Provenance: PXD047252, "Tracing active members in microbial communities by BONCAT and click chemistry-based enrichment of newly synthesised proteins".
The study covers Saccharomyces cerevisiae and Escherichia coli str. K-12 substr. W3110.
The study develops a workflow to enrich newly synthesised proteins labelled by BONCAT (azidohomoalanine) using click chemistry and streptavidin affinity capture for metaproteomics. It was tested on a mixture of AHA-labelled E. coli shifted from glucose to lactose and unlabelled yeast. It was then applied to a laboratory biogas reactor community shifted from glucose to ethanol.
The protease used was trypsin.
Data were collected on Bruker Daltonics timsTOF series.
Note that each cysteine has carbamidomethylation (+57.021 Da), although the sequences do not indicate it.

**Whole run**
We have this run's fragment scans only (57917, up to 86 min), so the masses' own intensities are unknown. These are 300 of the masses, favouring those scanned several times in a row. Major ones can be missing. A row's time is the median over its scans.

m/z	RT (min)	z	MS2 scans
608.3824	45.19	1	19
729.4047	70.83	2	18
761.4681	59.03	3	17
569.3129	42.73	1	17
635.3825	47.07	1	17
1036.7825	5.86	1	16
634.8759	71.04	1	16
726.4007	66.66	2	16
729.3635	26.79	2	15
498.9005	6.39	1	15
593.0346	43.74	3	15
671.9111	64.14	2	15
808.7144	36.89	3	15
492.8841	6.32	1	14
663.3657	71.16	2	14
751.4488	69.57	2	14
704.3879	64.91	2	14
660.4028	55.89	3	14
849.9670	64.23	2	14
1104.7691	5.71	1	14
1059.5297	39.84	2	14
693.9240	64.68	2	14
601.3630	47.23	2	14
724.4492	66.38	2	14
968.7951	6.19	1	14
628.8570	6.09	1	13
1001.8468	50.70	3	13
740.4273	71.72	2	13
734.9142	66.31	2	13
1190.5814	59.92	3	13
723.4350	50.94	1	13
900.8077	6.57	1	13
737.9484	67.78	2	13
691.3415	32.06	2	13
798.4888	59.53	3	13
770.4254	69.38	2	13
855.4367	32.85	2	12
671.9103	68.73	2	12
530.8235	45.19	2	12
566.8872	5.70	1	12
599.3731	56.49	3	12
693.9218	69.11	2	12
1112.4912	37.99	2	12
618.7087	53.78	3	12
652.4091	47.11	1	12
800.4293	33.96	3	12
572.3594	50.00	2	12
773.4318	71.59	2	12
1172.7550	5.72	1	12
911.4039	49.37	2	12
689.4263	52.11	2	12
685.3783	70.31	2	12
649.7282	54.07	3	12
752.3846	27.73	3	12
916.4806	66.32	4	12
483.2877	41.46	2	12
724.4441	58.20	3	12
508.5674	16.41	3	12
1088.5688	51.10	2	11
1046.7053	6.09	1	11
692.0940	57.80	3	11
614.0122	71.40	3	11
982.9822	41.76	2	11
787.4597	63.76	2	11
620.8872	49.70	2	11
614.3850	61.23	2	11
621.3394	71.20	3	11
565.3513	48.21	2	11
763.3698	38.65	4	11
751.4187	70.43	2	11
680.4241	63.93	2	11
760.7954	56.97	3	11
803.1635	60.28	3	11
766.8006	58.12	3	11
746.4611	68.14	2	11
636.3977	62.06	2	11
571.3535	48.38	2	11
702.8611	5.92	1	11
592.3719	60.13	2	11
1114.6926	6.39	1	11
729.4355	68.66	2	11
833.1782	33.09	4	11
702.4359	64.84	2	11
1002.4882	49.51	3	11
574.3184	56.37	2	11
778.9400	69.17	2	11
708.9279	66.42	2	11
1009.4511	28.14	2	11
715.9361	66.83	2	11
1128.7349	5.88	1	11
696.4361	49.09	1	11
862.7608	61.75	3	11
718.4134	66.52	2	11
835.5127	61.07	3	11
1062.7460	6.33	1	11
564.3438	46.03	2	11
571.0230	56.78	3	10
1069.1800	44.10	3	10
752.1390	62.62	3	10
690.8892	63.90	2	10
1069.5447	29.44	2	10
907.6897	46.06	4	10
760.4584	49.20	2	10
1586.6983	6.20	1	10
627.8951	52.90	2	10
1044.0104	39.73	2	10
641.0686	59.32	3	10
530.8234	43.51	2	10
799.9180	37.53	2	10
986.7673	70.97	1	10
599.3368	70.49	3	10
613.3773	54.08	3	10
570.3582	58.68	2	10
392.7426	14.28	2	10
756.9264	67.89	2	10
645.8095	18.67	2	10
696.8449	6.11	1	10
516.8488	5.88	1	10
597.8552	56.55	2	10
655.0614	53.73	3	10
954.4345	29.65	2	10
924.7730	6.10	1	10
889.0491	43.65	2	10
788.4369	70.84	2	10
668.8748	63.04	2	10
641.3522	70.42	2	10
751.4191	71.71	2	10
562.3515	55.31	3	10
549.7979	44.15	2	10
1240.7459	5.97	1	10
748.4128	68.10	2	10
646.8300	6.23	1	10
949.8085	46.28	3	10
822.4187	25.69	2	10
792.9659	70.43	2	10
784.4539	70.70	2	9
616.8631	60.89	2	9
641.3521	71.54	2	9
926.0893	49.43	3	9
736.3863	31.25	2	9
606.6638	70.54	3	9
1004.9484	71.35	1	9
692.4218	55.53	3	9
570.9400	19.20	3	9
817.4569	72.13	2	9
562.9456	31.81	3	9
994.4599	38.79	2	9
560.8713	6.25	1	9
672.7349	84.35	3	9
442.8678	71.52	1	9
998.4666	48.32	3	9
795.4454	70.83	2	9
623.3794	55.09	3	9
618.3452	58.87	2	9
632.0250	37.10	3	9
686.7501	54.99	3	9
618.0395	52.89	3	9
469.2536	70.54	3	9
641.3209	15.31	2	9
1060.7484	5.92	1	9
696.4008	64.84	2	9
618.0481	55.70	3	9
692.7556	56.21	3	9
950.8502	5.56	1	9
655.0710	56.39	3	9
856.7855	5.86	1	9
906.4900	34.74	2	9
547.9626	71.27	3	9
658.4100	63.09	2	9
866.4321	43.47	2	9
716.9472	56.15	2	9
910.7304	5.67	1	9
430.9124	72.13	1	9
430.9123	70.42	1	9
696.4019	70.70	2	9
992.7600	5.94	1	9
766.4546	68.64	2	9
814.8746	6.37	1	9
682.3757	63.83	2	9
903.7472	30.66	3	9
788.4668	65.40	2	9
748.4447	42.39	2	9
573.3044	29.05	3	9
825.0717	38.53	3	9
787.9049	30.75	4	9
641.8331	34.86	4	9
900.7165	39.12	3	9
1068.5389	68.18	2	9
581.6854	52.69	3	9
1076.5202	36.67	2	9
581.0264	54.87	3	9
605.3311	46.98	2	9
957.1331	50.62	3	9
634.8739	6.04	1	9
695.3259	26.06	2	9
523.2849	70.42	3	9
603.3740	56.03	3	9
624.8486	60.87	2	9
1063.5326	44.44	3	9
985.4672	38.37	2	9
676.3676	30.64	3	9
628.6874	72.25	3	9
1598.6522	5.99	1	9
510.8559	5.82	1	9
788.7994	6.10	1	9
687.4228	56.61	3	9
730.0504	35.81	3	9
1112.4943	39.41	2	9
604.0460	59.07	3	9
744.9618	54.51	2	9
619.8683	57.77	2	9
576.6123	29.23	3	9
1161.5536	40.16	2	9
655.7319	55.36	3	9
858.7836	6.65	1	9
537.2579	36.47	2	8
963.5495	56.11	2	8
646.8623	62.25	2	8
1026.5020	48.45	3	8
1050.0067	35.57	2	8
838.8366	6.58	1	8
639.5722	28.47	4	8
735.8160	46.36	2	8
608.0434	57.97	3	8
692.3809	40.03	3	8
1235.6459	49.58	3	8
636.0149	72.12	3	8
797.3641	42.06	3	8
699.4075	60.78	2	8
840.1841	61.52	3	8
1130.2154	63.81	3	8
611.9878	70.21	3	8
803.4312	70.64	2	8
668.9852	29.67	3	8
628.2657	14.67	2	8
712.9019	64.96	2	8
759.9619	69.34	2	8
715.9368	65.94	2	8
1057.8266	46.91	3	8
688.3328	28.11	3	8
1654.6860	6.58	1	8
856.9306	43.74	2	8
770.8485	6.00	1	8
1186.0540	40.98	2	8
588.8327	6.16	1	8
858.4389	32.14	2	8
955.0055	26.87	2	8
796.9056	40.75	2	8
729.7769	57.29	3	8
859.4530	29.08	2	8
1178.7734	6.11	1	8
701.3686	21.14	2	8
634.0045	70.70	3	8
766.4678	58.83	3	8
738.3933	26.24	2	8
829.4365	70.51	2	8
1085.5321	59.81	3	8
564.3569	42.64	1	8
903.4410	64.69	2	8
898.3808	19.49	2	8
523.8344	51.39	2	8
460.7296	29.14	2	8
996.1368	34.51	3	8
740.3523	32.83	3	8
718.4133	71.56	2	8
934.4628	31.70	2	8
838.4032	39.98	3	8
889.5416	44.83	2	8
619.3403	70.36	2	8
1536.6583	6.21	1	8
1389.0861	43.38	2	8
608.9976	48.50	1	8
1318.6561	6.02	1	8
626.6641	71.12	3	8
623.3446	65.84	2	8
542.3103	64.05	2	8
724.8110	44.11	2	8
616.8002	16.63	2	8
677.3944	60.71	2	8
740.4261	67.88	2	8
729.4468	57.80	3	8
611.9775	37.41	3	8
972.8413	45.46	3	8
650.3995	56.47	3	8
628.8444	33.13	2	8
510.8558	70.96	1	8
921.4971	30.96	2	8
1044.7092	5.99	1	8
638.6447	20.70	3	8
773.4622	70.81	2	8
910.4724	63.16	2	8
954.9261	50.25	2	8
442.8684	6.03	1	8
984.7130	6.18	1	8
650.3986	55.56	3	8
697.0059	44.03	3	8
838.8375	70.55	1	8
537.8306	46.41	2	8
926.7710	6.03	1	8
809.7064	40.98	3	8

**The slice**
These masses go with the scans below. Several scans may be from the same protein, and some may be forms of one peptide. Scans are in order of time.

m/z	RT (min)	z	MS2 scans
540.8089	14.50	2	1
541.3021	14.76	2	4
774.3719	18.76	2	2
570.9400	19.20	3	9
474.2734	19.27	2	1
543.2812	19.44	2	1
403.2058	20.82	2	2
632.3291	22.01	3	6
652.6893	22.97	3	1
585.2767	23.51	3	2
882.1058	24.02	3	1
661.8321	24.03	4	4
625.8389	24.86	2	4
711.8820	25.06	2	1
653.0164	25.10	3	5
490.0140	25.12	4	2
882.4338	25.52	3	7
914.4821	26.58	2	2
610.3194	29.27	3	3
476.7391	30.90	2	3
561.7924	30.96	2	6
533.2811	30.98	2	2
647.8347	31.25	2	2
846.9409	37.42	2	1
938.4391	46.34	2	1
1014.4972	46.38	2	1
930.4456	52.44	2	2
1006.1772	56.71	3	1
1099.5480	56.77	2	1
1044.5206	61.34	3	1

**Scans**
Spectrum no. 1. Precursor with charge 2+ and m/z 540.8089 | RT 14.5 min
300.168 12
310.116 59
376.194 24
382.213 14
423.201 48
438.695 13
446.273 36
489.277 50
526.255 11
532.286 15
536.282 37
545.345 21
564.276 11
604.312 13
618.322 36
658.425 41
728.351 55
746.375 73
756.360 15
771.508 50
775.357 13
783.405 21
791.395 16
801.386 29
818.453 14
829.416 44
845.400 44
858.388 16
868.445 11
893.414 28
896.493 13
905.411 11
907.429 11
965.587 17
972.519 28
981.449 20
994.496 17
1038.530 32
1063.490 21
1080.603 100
Proposed peptide: DGHLIVNGKK, near certain
Assigned peaks: 446.27 is y4 | 545.35 is y5 | 658.43 is y6 | 771.51 is y7 | 965.59 is y9 | 310.12 is b3 | 423.20 is b4 | 536.28 is b5 | 300.17 is internal NGK

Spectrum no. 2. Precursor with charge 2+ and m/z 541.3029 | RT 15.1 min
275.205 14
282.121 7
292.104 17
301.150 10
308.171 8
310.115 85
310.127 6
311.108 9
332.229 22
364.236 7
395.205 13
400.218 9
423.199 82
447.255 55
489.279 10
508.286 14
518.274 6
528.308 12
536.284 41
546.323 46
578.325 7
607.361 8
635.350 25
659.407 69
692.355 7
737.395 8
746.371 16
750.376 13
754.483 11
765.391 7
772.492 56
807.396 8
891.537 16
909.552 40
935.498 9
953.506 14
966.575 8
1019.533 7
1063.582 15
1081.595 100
Relative to scan 1, the neutral mass is about 0.99 Da heavier. Shared peaks include scan 1's b3, b4 and b5. Shifted by that mass: that scan's y4 to 447.26, y5 to 546.32, y6 to 659.41, y7 to 772.49, y9 to 966.58.
Proposed peptide: DGHLIVN[Deamidated]GKK, near certain
Assigned peaks: 275.21 is y2 | 332.23 is y3 | 447.26 is y4 | 546.32 is y5 | 659.41 is y6 | 772.49 is y7 | 909.55 is y8 | 966.58 is y9 | 310.12 is b3 | 423.20 is b4 | 536.28 is b5 | 635.35 is b6 | 750.38 is b7 | 807.40 is b8 | 935.50 is b9 | 292.10 is b3-H2O | 518.27 is b5-H2O | 282.12 is a3 | 395.21 is a4 | 508.29 is a5 | 1081.60 is precursor | 301.15 is internal N[Deamidated]GK | 308.17 is internal GHL | 364.24 is internal HLI | 400.22 is internal VN[Deamidated]GK

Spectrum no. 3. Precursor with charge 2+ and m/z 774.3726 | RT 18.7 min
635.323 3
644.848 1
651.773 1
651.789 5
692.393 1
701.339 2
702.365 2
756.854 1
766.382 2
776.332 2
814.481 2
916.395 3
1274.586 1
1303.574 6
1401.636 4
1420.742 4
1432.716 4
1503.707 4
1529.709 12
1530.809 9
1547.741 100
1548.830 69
Proposed peptide: DSTHGRFDGTVEVK, very likely
Assigned peaks: 1432.72 is y13 | 916.40 is b8 | 651.79 is b12++ | 1401.64 is b13 | 1547.74 is precursor

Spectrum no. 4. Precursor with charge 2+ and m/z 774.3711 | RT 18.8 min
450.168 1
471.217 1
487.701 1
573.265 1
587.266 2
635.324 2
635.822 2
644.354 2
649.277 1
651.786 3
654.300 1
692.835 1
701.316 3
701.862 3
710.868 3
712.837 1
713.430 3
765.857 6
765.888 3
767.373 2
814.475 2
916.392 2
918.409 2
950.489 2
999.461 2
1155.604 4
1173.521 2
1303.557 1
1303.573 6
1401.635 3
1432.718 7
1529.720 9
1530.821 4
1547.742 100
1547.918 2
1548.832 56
Same precursor as scan 3 and at about the same time. Shared peaks include scan 3's b8, b12++, b13 and y13.
Proposed peptide: DSTHGRFDGTVEVK, likely
Assigned peaks: 1432.72 is y13 | 654.30 is b6 | 916.39 is b8 | 1173.52 is b11 | 587.27 is b11++ | 651.79 is b12++ | 1401.64 is b13 | 701.32 is b13++ | 765.86 is precursor-NH3++ | 1547.74 is precursor

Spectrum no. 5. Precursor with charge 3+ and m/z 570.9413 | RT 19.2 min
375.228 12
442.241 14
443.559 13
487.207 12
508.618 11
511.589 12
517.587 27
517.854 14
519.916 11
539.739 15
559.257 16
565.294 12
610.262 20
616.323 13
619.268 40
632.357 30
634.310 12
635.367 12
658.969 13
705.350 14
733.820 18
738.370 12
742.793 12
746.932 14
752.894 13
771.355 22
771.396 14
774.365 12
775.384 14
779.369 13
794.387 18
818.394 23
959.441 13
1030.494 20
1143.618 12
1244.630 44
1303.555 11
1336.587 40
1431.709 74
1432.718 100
Proposed peptide: YDSTHGRFDGTVEVK, very likely
Assigned peaks: 375.23 is y3 | 632.36 is y6 | 1244.63 is y11 | 1432.72 is y13 | 774.37 is y14++ | 619.27 is b11++ | 1336.59 is b12 | 610.26 is b11-H2O++

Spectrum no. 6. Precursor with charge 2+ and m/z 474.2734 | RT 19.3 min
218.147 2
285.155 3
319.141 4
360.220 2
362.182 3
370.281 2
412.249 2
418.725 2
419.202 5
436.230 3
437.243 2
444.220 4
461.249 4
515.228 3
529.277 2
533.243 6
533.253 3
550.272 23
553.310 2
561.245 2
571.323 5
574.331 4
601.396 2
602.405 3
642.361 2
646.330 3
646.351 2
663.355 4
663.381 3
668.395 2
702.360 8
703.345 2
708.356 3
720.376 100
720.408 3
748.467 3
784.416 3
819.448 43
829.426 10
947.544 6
Proposed peptide: KVGINGFGR, near certain
Assigned peaks: 436.23 is y4 | 550.27 is y5 | 663.36 is y6 | 720.38 is y7 | 819.45 is y8 | 362.18 is y3-NH3 | 419.20 is y4-NH3 | 533.24 is y5-NH3 | 646.33 is y6-NH3 | 703.35 is y7-NH3 | 947.54 is precursor | 285.16 is internal GIN | 319.14 is internal NGF

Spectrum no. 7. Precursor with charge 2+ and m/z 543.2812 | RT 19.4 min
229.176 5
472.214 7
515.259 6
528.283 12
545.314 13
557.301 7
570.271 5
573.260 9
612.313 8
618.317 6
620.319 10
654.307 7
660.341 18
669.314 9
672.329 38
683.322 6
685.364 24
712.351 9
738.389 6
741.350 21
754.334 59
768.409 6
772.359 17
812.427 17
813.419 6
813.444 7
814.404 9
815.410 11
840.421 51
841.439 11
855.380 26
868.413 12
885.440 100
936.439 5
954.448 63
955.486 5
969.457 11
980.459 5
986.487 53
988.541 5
Proposed peptide: VTAERDPANL, near certain
Assigned peaks: 685.36 is y6 | 814.40 is y7 | 885.44 is y8 | 986.49 is y9 | 557.30 is b5 | 672.33 is b6 | 840.42 is b8 | 954.45 is b9 | 868.41 is y8-NH3 | 969.46 is y9-NH3 | 936.44 is b9-H2O | 812.43 is a8 | 472.21 is internal AERD

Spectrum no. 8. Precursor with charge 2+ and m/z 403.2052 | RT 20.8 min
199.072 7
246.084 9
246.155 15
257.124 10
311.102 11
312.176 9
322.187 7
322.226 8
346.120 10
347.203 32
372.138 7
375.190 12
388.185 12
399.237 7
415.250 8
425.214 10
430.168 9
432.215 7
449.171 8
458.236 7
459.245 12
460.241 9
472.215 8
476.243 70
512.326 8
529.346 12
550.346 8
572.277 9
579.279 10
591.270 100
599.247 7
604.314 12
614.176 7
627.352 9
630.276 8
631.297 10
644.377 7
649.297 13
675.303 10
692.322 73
Proposed peptide: LTDETAR, near certain
Assigned peaks: 246.16 is y2 | 347.20 is y3 | 476.24 is y4 | 591.27 is y5 | 692.32 is y6 | 631.30 is b6 | 458.24 is y4-H2O | 346.12 is internal TDE

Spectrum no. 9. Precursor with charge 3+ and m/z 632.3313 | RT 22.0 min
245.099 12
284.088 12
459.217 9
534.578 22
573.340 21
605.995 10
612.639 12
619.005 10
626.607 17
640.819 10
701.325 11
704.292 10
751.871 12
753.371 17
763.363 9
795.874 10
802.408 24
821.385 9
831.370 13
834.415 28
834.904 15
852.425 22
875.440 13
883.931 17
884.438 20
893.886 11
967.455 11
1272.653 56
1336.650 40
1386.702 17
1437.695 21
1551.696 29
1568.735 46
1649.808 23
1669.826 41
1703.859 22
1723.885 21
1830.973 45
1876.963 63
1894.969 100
Proposed peptide: KVVMTGPSKDNTPM[Oxidation]FVK, near certain
Assigned peaks: 852.43 is y7 | 967.46 is y8 | 1336.65 is y12 | 1437.70 is y13 | 1568.74 is y14 | 834.42 is y15++ | 883.93 is y16++ | 751.87 is b14++ | 1649.81 is b15 | 573.34 is y5-CH4SO | 1272.65 is y12-CH4SO | 1551.70 is y14-NH3 | 802.41 is y15-CH4SO++ | 875.44 is y16-NH3++ | 1894.97 is precursor | 459.22 is internal KDNT | 884.44 is y16++ M+1

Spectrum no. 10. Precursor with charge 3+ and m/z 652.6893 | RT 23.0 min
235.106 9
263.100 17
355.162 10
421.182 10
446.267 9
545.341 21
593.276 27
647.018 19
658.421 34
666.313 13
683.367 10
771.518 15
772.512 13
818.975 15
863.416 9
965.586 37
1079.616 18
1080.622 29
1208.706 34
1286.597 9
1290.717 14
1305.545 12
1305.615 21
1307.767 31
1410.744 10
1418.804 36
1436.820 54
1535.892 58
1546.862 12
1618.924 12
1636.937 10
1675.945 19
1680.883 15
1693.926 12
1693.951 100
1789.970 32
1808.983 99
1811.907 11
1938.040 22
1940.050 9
Against scan 1, the neutral mass is about 875.44 Da heavier. The peaks in common include that scan's y4, y5, y6, y7 and y9.
Proposed peptide: FDGTVEVKDGHLIVNGKK, near certain
Assigned peaks: 446.27 is y4 | 545.34 is y5 | 658.42 is y6 | 771.52 is y7 | 965.59 is y9 | 1080.62 is y10 | 1208.71 is y11 | 1307.77 is y12 | 1436.82 is y13 | 1535.89 is y14 | 1636.94 is y15 | 818.98 is y15++ | 1693.95 is y16 | 1808.98 is y17 | 263.10 is b2 | 593.28 is b11++ | 1418.80 is y13-H2O | 1618.92 is y15-H2O | 1675.95 is y16-H2O | 235.11 is a2 | 647.02 is precursor-NH3+++

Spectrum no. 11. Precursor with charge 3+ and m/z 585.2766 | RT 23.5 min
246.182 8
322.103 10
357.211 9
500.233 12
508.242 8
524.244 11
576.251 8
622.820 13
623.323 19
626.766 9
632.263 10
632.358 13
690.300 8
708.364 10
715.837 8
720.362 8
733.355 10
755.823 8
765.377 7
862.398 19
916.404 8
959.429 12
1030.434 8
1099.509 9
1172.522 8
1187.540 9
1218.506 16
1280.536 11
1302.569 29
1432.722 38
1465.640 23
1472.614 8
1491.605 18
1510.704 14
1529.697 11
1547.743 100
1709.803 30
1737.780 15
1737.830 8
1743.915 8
Proposed peptide: [Carbamyl]-YDSTHGRFDGTVEVK, very likely
Assigned peaks: 246.18 is y2 | 632.36 is y6 | 622.82 is y11++ | 1432.72 is y13 | 1547.74 is y14 | 322.10 is b2 | 1280.54 is b11 | 690.30 is b12++ | 357.21 is y3-H2O | 765.38 is y14-H2O++ | 632.26 is b11-NH3++ | 1491.61 is b13-NH3 | 623.32 is y11++ M+1

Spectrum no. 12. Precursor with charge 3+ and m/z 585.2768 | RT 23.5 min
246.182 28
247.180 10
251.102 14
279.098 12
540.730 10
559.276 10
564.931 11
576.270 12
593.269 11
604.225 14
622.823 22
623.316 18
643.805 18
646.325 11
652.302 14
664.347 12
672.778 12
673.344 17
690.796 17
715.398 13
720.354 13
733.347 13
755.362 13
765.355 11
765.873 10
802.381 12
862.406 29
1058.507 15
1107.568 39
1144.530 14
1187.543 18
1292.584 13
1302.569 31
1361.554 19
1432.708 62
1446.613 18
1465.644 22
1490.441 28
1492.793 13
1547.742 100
Proposed peptide: [Carbamyl]-YDSTHGRFDGTVEVK, long shot
Assigned peaks: 246.18 is y2 | 1107.57 is y10 | 622.82 is y11++ | 673.34 is y12++ | 1432.71 is y13 | 1547.74 is y14 | 664.35 is y12-H2O++ | 765.87 is y14-NH3++

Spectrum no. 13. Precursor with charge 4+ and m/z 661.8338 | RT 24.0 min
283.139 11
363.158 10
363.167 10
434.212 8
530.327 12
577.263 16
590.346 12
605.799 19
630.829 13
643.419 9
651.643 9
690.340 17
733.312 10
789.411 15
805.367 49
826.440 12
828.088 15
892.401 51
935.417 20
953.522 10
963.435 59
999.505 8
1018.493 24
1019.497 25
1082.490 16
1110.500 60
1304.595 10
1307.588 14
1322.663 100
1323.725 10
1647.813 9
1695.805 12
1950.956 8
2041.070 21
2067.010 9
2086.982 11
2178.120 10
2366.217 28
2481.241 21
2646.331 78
Proposed peptide: YDSTHGRFDGTVEVKDGHLIVNGK, very likely
Assigned peaks: 530.33 is y5 | 643.42 is y6 | 590.35 is y11++ | 2041.07 is y19 | 2178.12 is y20 | 2366.22 is y22 | 789.41 is y22+++ | 2481.24 is y23 | 733.31 is b13++ | 1322.66 is precursor++

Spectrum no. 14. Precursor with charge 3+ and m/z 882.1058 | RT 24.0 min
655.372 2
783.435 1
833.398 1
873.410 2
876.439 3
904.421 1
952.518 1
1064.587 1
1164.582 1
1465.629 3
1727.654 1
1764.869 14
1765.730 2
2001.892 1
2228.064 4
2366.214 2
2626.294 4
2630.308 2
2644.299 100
Proposed peptide: YDSTHGRFDGTVEVKDGHLIVNGK, very likely
Assigned peaks: 952.52 is y9 | 783.44 is y15++ | 2366.21 is y22 | 1465.63 is b13 | 904.42 is b16++ | 2001.89 is b18 | 2228.06 is b20 | 2644.30 is precursor

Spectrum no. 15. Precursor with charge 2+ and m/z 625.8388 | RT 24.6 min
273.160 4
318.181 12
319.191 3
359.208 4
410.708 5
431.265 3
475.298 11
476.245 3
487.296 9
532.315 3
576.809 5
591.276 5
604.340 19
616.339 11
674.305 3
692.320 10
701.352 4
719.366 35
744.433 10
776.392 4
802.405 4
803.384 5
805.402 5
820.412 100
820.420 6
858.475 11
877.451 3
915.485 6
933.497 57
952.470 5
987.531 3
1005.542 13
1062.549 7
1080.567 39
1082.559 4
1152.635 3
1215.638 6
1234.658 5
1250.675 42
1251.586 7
Proposed peptide: GLFLTDETARK, near certain
Assigned peaks: 475.30 is y4 | 604.34 is y5 | 719.37 is y6 | 820.41 is y7 | 410.71 is y7++ | 933.50 is y8 | 1080.57 is y9 | 318.18 is b3 | 431.27 is b4 | 532.32 is b5 | 701.35 is y6-H2O | 802.41 is y7-H2O | 803.38 is y7-NH3 | 915.49 is y8-H2O | 1062.55 is y9-H2O | 1250.68 is precursor

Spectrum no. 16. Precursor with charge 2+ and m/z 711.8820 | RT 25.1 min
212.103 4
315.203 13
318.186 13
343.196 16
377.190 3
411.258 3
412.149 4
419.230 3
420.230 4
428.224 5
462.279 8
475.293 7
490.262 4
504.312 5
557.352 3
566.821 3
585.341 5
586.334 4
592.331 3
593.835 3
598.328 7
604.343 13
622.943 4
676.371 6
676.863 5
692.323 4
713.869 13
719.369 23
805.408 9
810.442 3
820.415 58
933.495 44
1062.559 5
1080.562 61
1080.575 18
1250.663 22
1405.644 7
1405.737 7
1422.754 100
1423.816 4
Relative to scan 15, this peptide measures about 172.09 Da heavier. Shared peaks include scan 15's y4, y5, y6, y7, y8 and y9. Moved by the same mass: that scan's b3 to 490.26 (b5 here).
Proposed peptide: ATGLFLTDETARK, near certain
Assigned peaks: 475.29 is y4 | 604.34 is y5 | 719.37 is y6 | 820.42 is y7 | 933.50 is y8 | 1080.56 is y9 | 1250.66 is y11 | 676.37 is y12++ | 343.20 is b4 | 490.26 is b5 | 586.33 is y5-H2O | 1062.56 is y9-H2O | 212.10 is b3-H2O | 585.34 is b6-H2O | 315.20 is a4 | 1422.75 is precursor | 419.23 is internal TGLF

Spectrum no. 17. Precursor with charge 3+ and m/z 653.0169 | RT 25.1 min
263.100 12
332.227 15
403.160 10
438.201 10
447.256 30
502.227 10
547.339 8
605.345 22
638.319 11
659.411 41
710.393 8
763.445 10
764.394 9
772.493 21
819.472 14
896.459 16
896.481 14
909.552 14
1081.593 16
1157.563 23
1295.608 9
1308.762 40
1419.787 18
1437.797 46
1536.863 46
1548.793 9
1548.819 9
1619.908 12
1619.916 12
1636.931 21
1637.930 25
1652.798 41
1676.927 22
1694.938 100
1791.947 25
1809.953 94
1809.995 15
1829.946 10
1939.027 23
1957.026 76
Relative to scan 10, this peptide measures about 0.98 Da heavier. The peaks in common include that scan's b2. Moved by the same mass: that scan's y4 to 447.26, y6 to 659.41, y7 to 772.49, y10 to 1081.59, y12 to 1308.76.
Proposed peptide: FDGTVEVKDGHLIVN[Deamidated]GKK, near certain
Assigned peaks: 332.23 is y3 | 447.26 is y4 | 659.41 is y6 | 772.49 is y7 | 909.55 is y8 | 1081.59 is y10 | 605.35 is y11++ | 1308.76 is y12 | 1437.80 is y13 | 1536.86 is y14 | 1637.93 is y15 | 819.47 is y15++ | 1694.94 is y16 | 1809.95 is y17 | 263.10 is b2 | 1419.79 is y13-H2O | 710.39 is y13-H2O++ | 1619.91 is y15-H2O | 1676.93 is y16-H2O | 1791.95 is y17-H2O | 896.48 is y17-H2O++ | 403.16 is b4-H2O | 502.23 is b5-H2O | 1957.03 is precursor

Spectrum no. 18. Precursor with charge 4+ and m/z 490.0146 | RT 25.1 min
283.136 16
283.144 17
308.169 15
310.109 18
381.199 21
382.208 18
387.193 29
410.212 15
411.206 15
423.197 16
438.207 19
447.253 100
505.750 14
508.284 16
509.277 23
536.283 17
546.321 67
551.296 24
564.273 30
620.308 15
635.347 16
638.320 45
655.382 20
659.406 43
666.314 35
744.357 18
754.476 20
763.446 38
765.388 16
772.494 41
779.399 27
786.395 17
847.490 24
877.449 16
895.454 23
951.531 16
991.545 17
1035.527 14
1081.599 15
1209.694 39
The same neutral mass as scan 17, in a different charge state and at about the same time. Shared peaks include scan 17's y4, y6, y7 and y10.
Proposed peptide: FDGTVEVKDGHLIVN[Deamidated]GKK, likely
Assigned peaks: 447.25 is y4 | 546.32 is y5 | 659.41 is y6 | 772.49 is y7 | 1081.60 is y10 | 1209.69 is y11 | 308.17 is internal GHL | 423.20 is internal DGHL | 438.21 is internal KDGH

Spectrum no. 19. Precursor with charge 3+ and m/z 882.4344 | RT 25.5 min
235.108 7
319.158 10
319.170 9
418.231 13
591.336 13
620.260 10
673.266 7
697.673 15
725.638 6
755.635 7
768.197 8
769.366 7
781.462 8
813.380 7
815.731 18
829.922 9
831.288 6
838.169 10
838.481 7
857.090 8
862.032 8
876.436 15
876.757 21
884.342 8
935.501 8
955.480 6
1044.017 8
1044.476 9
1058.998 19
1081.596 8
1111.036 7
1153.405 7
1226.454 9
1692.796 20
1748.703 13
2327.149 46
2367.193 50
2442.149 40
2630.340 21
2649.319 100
Proposed peptide: YDSTHGRFDGTVEVKDGHLIVN[Deamidated]GK, likely
Assigned peaks: 319.16 is y3 | 418.23 is y4 | 781.46 is y7 | 838.48 is y8 | 1081.60 is y10 | 2367.19 is y22 | 1692.80 is b15 | 2327.15 is b21 | 2442.15 is b22 | 935.50 is y9-H2O | 876.44 is precursor-H2O+++ | 876.76 is precursor-NH3+++

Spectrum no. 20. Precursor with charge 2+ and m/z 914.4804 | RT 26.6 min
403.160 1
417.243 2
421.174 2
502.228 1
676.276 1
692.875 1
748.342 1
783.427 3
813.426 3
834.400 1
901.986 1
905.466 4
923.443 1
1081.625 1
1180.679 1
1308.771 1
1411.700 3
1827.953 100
Proposed peptide: FDGTVEVKDGHLIVNGK, very likely
Assigned peaks: 417.24 is y4 | 783.43 is y15++ | 421.17 is b4 | 748.34 is b7 | 1411.70 is b13 | 403.16 is b4-H2O | 502.23 is b5-H2O | 905.47 is precursor-H2O++

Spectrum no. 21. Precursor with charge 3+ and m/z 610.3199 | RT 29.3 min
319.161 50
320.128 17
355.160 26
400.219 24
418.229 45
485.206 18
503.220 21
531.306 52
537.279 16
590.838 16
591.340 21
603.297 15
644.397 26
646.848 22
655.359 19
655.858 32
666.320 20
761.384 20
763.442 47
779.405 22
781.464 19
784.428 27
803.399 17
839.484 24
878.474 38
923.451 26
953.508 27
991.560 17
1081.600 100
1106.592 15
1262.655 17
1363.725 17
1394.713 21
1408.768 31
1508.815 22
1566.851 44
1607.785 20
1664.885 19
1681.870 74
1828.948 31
Relative to scan 17, the neutral mass is about 128.09 Da lighter. Moved by the same mass: scan 17's y4 to 319.16 (y3 here), y6 to 531.31 (y5 here), y7 to 644.40 (y6 here), y8 to 781.46 (y7 here), y10 to 953.51 (y9 here).
Proposed peptide: FDGTVEVKDGHLIVN[Deamidated]GK, very likely
Assigned peaks: 319.16 is y3 | 418.23 is y4 | 531.31 is y5 | 644.40 is y6 | 781.46 is y7 | 953.51 is y9 | 1081.60 is y10 | 590.84 is y11++ | 655.36 is y12++ | 1408.77 is y13 | 1566.85 is y15 | 1681.87 is y16 | 320.13 is b3 | 400.22 is y4-H2O | 646.85 is y12-NH3++ | 1394.71 is b13-NH3 | 1828.95 is precursor | 591.34 is y11++ M+1

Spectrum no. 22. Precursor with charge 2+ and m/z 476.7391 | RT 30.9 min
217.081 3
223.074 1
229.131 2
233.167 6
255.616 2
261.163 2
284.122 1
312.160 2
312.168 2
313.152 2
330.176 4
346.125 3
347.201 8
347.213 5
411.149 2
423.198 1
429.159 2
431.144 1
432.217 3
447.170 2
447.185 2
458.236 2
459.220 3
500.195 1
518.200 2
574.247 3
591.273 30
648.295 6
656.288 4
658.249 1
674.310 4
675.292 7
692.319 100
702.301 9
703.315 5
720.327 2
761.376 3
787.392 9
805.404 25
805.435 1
Relative to scan 8, the neutral mass is about 147.07 Da heavier. Shared peaks include that scan's y3, y5 and y6.
Proposed peptide: FLTDETAR, near certain
Assigned peaks: 347.20 is y3 | 591.27 is y5 | 692.32 is y6 | 805.40 is y7 | 261.16 is b2 | 229.13 is y2-NH3 | 330.18 is y3-NH3 | 458.24 is y4-H2O | 574.25 is y5-NH3 | 674.31 is y6-H2O | 675.29 is y6-NH3 | 787.39 is y7-H2O | 459.22 is b4-H2O | 233.17 is a2 | 217.08 is internal TD | 346.13 is internal TDE | 447.17 is internal TDET

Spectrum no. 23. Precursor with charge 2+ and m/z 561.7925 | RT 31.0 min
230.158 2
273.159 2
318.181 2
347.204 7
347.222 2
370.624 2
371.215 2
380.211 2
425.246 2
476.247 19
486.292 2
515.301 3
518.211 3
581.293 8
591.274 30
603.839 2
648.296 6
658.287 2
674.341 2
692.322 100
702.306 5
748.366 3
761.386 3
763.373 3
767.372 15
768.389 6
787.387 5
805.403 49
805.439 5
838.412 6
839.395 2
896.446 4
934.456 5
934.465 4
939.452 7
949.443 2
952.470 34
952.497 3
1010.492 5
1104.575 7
Compared with scan 15, the neutral mass is about 128.09 Da lighter. The peaks in common include that scan's b3. Moved by the same mass: scan 15's y4 to 347.20 (y3 here), y5 to 476.25 (y4 here), y6 to 591.27 (y5 here), y7 to 692.32 (y6 here), y8 to 805.40 (y7 here).
Proposed peptide: GLFLTDETAR, near certain
Assigned peaks: 347.20 is y3 | 476.25 is y4 | 591.27 is y5 | 692.32 is y6 | 805.40 is y7 | 952.47 is y8 | 318.18 is b3 | 934.47 is y8-H2O

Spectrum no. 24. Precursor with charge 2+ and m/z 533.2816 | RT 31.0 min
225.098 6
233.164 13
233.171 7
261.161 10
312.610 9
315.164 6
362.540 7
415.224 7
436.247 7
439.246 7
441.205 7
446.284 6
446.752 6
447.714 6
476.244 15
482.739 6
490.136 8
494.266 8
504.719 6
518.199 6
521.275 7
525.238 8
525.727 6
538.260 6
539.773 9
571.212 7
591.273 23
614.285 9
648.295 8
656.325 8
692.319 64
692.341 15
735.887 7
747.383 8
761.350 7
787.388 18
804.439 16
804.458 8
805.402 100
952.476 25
Against scan 23, the neutral mass is about 57.02 Da lighter. Shared peaks include scan 23's y4, y5, y6, y7 and y8. Moved by the same mass: scan 23's b3 to 261.16 (b2 here).
Proposed peptide: LFLTDETAR, near certain
Assigned peaks: 476.24 is y4 | 591.27 is y5 | 692.32 is y6 | 805.40 is y7 | 952.48 is y8 | 261.16 is b2 | 787.39 is y7-H2O | 233.16 is a2

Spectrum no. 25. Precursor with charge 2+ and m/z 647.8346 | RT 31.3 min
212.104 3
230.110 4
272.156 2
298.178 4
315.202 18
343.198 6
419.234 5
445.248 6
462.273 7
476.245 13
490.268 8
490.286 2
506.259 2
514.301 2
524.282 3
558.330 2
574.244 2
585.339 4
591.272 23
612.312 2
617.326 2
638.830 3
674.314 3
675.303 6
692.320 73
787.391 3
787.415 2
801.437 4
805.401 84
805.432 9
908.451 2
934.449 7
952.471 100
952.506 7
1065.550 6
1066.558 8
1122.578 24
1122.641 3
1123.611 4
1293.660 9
Against scan 16, the neutral mass is about 128.09 Da lighter. The peaks in common include that scan's b4 and b5. Moved by the same mass: that scan's y5 to 476.25 (y4 here), y6 to 591.27 (y5 here), y7 to 692.32 (y6 here), y8 to 805.40 (y7 here), y9 to 952.47 (y8 here).
Proposed peptide: ATGLFLTDETAR, near certain
Assigned peaks: 476.25 is y4 | 591.27 is y5 | 692.32 is y6 | 805.40 is y7 | 952.47 is y8 | 1065.55 is y9 | 1122.58 is y10 | 612.31 is y11++ | 230.11 is b3 | 343.20 is b4 | 490.27 is b5 | 574.24 is y5-NH3 | 674.31 is y6-H2O | 675.30 is y6-NH3 | 787.39 is y7-H2O | 934.45 is y8-H2O | 524.28 is y9-H2O++ | 212.10 is b3-H2O | 585.34 is b6-H2O | 315.20 is a4 | 462.27 is a5 | 638.83 is precursor-H2O++

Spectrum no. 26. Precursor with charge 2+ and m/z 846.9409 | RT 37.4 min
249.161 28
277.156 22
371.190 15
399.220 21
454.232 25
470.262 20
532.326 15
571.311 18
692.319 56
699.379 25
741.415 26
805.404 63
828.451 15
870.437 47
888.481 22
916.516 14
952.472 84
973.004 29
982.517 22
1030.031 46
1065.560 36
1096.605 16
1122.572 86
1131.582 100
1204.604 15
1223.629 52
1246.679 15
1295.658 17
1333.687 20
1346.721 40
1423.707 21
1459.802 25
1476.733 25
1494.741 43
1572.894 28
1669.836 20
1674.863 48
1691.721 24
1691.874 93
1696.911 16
Against scan 25, the neutral mass is about 398.21 Da heavier. The peaks in common include scan 25's y6, y7, y8, y9 and y10. Moved by the same mass: that scan's b4 to 741.42 (b8 here), b5 to 888.48 (b9 here).
Proposed peptide: VVAEATGLFLTDETAR, near certain
Assigned peaks: 692.32 is y6 | 805.40 is y7 | 952.47 is y8 | 1065.56 is y9 | 1122.57 is y10 | 1223.63 is y11 | 1423.71 is y13 | 1494.74 is y14 | 399.22 is b4 | 470.26 is b5 | 571.31 is b6 | 741.42 is b8 | 888.48 is b9 | 1476.73 is y14-H2O | 371.19 is internal VAEA

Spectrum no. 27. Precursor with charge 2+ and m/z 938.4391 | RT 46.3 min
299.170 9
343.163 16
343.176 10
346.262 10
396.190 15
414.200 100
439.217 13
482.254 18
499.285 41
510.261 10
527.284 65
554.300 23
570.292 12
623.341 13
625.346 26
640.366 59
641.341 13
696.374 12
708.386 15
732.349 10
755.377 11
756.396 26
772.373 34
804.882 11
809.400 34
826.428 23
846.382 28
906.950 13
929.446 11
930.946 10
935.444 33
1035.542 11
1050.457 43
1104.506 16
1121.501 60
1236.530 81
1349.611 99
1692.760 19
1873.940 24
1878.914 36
Proposed peptide: AINDLLDADYM[Oxidation]AYMLK, likely; AINDLLDADYMAYM[Oxidation]LK, long shot
Localization is not certain.
Assigned peaks for the first candidate: 554.30 is y4 | 625.35 is y5 | 772.37 is y6 | 935.44 is y7 | 1050.46 is y8 | 1121.50 is y9 | 1236.53 is y10 | 1349.61 is y11 | 846.38 is y14++ | 299.17 is b3 | 414.20 is b4 | 527.28 is b5 | 640.37 is b6 | 826.43 is b8 | 1104.51 is b10 | 396.19 is b4-H2O | 510.26 is b5-NH3 | 623.34 is b6-NH3 | 809.40 is b8-NH3 | 499.29 is a5 | 929.45 is precursor-H2O++ | 343.16 is internal IND

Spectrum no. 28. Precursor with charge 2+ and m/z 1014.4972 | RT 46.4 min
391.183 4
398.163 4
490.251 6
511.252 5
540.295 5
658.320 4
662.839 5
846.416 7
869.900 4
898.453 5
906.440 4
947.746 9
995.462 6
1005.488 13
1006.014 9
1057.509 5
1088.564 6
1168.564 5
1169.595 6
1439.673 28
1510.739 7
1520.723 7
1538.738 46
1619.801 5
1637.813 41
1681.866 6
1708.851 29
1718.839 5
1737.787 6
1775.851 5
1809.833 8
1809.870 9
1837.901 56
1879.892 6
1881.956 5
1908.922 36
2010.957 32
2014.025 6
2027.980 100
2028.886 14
Proposed peptide: DPANLKWDEVGVDVVAEAT, near certain
Assigned peaks: 391.18 is y4 | 490.25 is y5 | 1088.56 is y11 | 398.16 is b4 | 511.25 is b5 | 1168.56 is b10 | 662.84 is b12++ | 1439.67 is b13 | 1538.74 is b14 | 1637.81 is b15 | 1708.85 is b16 | 1837.90 is b17 | 1908.92 is b18 | 1520.72 is b14-H2O | 1619.80 is b15-H2O | 846.42 is b16-NH3++ | 1005.49 is precursor-H2O++ | 2027.98 is precursor

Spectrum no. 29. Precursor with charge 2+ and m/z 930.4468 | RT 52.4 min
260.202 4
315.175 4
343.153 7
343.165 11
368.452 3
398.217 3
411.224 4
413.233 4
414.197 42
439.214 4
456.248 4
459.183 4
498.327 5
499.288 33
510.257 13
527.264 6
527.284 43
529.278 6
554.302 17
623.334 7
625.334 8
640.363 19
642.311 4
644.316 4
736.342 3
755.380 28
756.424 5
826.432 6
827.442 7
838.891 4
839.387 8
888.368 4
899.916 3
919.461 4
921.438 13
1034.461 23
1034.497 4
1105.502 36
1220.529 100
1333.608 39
Proposed peptide: AINDLLDADYMAYMLK, very likely
Assigned peaks: 554.30 is y4 | 625.33 is y5 | 1034.46 is y8 | 1105.50 is y9 | 1220.53 is y10 | 1333.61 is y11 | 414.20 is b4 | 527.28 is b5 | 640.36 is b6 | 755.38 is b7 | 826.43 is b8 | 510.26 is b5-NH3 | 623.33 is b6-NH3 | 499.29 is a5 | 921.44 is precursor-H2O++

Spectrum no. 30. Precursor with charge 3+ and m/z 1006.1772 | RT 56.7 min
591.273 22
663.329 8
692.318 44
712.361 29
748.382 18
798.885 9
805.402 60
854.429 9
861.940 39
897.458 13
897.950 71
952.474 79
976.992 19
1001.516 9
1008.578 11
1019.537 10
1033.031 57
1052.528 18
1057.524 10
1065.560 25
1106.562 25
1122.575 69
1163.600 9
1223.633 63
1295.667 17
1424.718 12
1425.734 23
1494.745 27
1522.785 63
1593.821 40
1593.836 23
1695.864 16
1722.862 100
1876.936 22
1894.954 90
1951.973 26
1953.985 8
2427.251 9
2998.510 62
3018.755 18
Compared with scan 26, this peptide measures about 1323.64 Da heavier. The peaks in common include that scan's y6, y7, y8, y9, y10, y11 and y14. Shifted by that mass: scan 26's b4 to 1722.86 (b16 here), b6 to 1894.95 (b18 here).
Proposed peptide: PANLKWDEVGVDVVAEATGLFLTDETAR, very likely
Assigned peaks: 591.27 is y5 | 692.32 is y6 | 805.40 is y7 | 952.47 is y8 | 1065.56 is y9 | 1122.58 is y10 | 1223.63 is y11 | 1494.75 is y14 | 1424.72 is y26++ | 712.36 is b13++ | 1522.79 is b14 | 1593.82 is b15 | 1722.86 is b16 | 861.94 is b16++ | 897.46 is b17++ | 1894.95 is b18 | 1951.97 is b19 | 1033.03 is b20++ | 1106.56 is b21++ | 1876.94 is b18-H2O

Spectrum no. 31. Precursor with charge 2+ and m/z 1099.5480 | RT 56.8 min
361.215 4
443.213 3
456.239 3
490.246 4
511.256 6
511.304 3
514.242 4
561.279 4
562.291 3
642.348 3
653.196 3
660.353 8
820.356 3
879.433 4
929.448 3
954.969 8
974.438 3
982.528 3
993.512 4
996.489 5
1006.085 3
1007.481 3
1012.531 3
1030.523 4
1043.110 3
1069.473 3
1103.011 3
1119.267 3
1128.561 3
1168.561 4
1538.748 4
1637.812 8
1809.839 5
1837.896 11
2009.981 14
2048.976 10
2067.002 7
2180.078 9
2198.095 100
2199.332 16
Against scan 28, this peptide measures about 170.10 Da heavier. Recurring here: scan 28's b5, b10, b14, b15 and b17. Moved by the same mass: that scan's y5 to 660.35 (y7 here).
Proposed peptide: DPANLKWDEVGVDVVAEATGL, near certain
Assigned peaks: 490.25 is y5 | 660.35 is y7 | 993.51 is y19++ | 511.26 is b5 | 1168.56 is b10 | 1538.75 is b14 | 1637.81 is b15 | 1837.90 is b17 | 954.97 is b18++ | 2009.98 is b19 | 2067.00 is b20 | 642.35 is y7-H2O | 1012.53 is y11-H2O | 996.49 is b19-H2O++ | 2048.98 is b20-H2O | 2198.10 is precursor

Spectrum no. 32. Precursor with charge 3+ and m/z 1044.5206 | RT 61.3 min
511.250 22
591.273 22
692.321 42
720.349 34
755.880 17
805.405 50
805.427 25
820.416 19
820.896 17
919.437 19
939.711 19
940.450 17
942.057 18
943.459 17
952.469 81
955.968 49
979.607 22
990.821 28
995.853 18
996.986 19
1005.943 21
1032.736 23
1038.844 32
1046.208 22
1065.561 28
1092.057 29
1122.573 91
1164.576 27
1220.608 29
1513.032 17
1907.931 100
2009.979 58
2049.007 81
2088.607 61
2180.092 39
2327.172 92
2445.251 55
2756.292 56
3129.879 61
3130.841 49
Relative to scan 30, this peptide measures about 115.03 Da heavier. Recurring here: scan 30's y5, y6, y7, y8, y9 and y10. Shifted by that mass, divided by the ion's charge: scan 30's b16++ to 919.44 (b17++ here), b18 to 2009.98 (b19 here).
Proposed peptide: DPANLKWDEVGVDVVAEATGLFLTDETAR, very likely
Assigned peaks: 591.27 is y5 | 692.32 is y6 | 805.41 is y7 | 952.47 is y8 | 1065.56 is y9 | 1122.57 is y10 | 511.25 is b5 | 940.45 is b8 | 720.35 is b13++ | 919.44 is b17++ | 2009.98 is b19 | 2180.09 is b21 | 2327.17 is b22 | 1220.61 is b23++ | 996.99 is b19-NH3++ | 2049.01 is b20-H2O | 1038.84 is precursor-NH3+++

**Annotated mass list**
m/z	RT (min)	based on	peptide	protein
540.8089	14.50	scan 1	DGHLIVNGKK	gapA
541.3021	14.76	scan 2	DGHLIVN[Deamidated]GKK	gapA
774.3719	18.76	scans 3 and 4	DSTHGRFDGTVEVK	gapA
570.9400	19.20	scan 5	YDSTHGRFDGTVEVK	gapA
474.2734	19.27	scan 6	KVGINGFGR	gapA (or a close relative)
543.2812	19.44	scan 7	VTAERDPANL	gapA
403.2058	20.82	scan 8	LTDETAR	gapA
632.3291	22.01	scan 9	KVVMTGPSKDNTPM[Oxidation]FVK	gapA
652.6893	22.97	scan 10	FDGTVEVKDGHLIVNGKK	gapA
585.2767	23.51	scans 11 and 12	[Carbamyl]-YDSTHGRFDGTVEVK	gapA
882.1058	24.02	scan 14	YDSTHGRFDGTVEVKDGHLIVNGK	gapA
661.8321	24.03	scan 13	YDSTHGRFDGTVEVKDGHLIVNGK	gapA
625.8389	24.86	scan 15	GLFLTDETARK	gapA
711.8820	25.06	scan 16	ATGLFLTDETARK	gapA
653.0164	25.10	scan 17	FDGTVEVKDGHLIVN[Deamidated]GKK	gapA
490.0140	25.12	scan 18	FDGTVEVKDGHLIVN[Deamidated]GKK (uncertain)	gapA, if the peptide is right
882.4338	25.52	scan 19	YDSTHGRFDGTVEVKDGHLIVN[Deamidated]GK (uncertain)	gapA, if the peptide is right
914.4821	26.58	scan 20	FDGTVEVKDGHLIVNGK	gapA
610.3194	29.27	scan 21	FDGTVEVKDGHLIVN[Deamidated]GK	gapA
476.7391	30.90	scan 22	FLTDETAR	gapA
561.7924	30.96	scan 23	GLFLTDETAR	gapA
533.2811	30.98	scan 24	LFLTDETAR	gapA
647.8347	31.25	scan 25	ATGLFLTDETAR	gapA
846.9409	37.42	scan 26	VVAEATGLFLTDETAR	gapA
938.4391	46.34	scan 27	AINDLLDADYM[Oxidation]AYMLK (site uncertain)	gapA
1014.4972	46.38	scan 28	DPANLKWDEVGVDVVAEAT	gapA
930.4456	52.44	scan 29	AINDLLDADYMAYMLK	gapA
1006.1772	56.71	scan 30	PANLKWDEVGVDVVAEATGLFLTDETAR	gapA
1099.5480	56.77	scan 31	DPANLKWDEVGVDVVAEATGL	gapA
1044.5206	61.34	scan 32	DPANLKWDEVGVDVVAEATGLFLTDETAR	gapA

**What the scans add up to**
- Scans 1, 2, 3, 5, 6, 7, 8, 9, 10, 11, 13, 14, 15, 16, 17, 20, 21, 22, 23, 24, 25, 26, 27, 28, 29, 30, 31 and 32: 22 peptides of Glyceraldehyde-3-phosphate dehydrogenase A (gapA, P0A9B4). These scans cover residues 4-12, 31-71, 74-108 and 116-132 of its 331 residues. 1 of the peptides could also come from a close relative. Scans 4, 12, 18 and 19 may belong here too.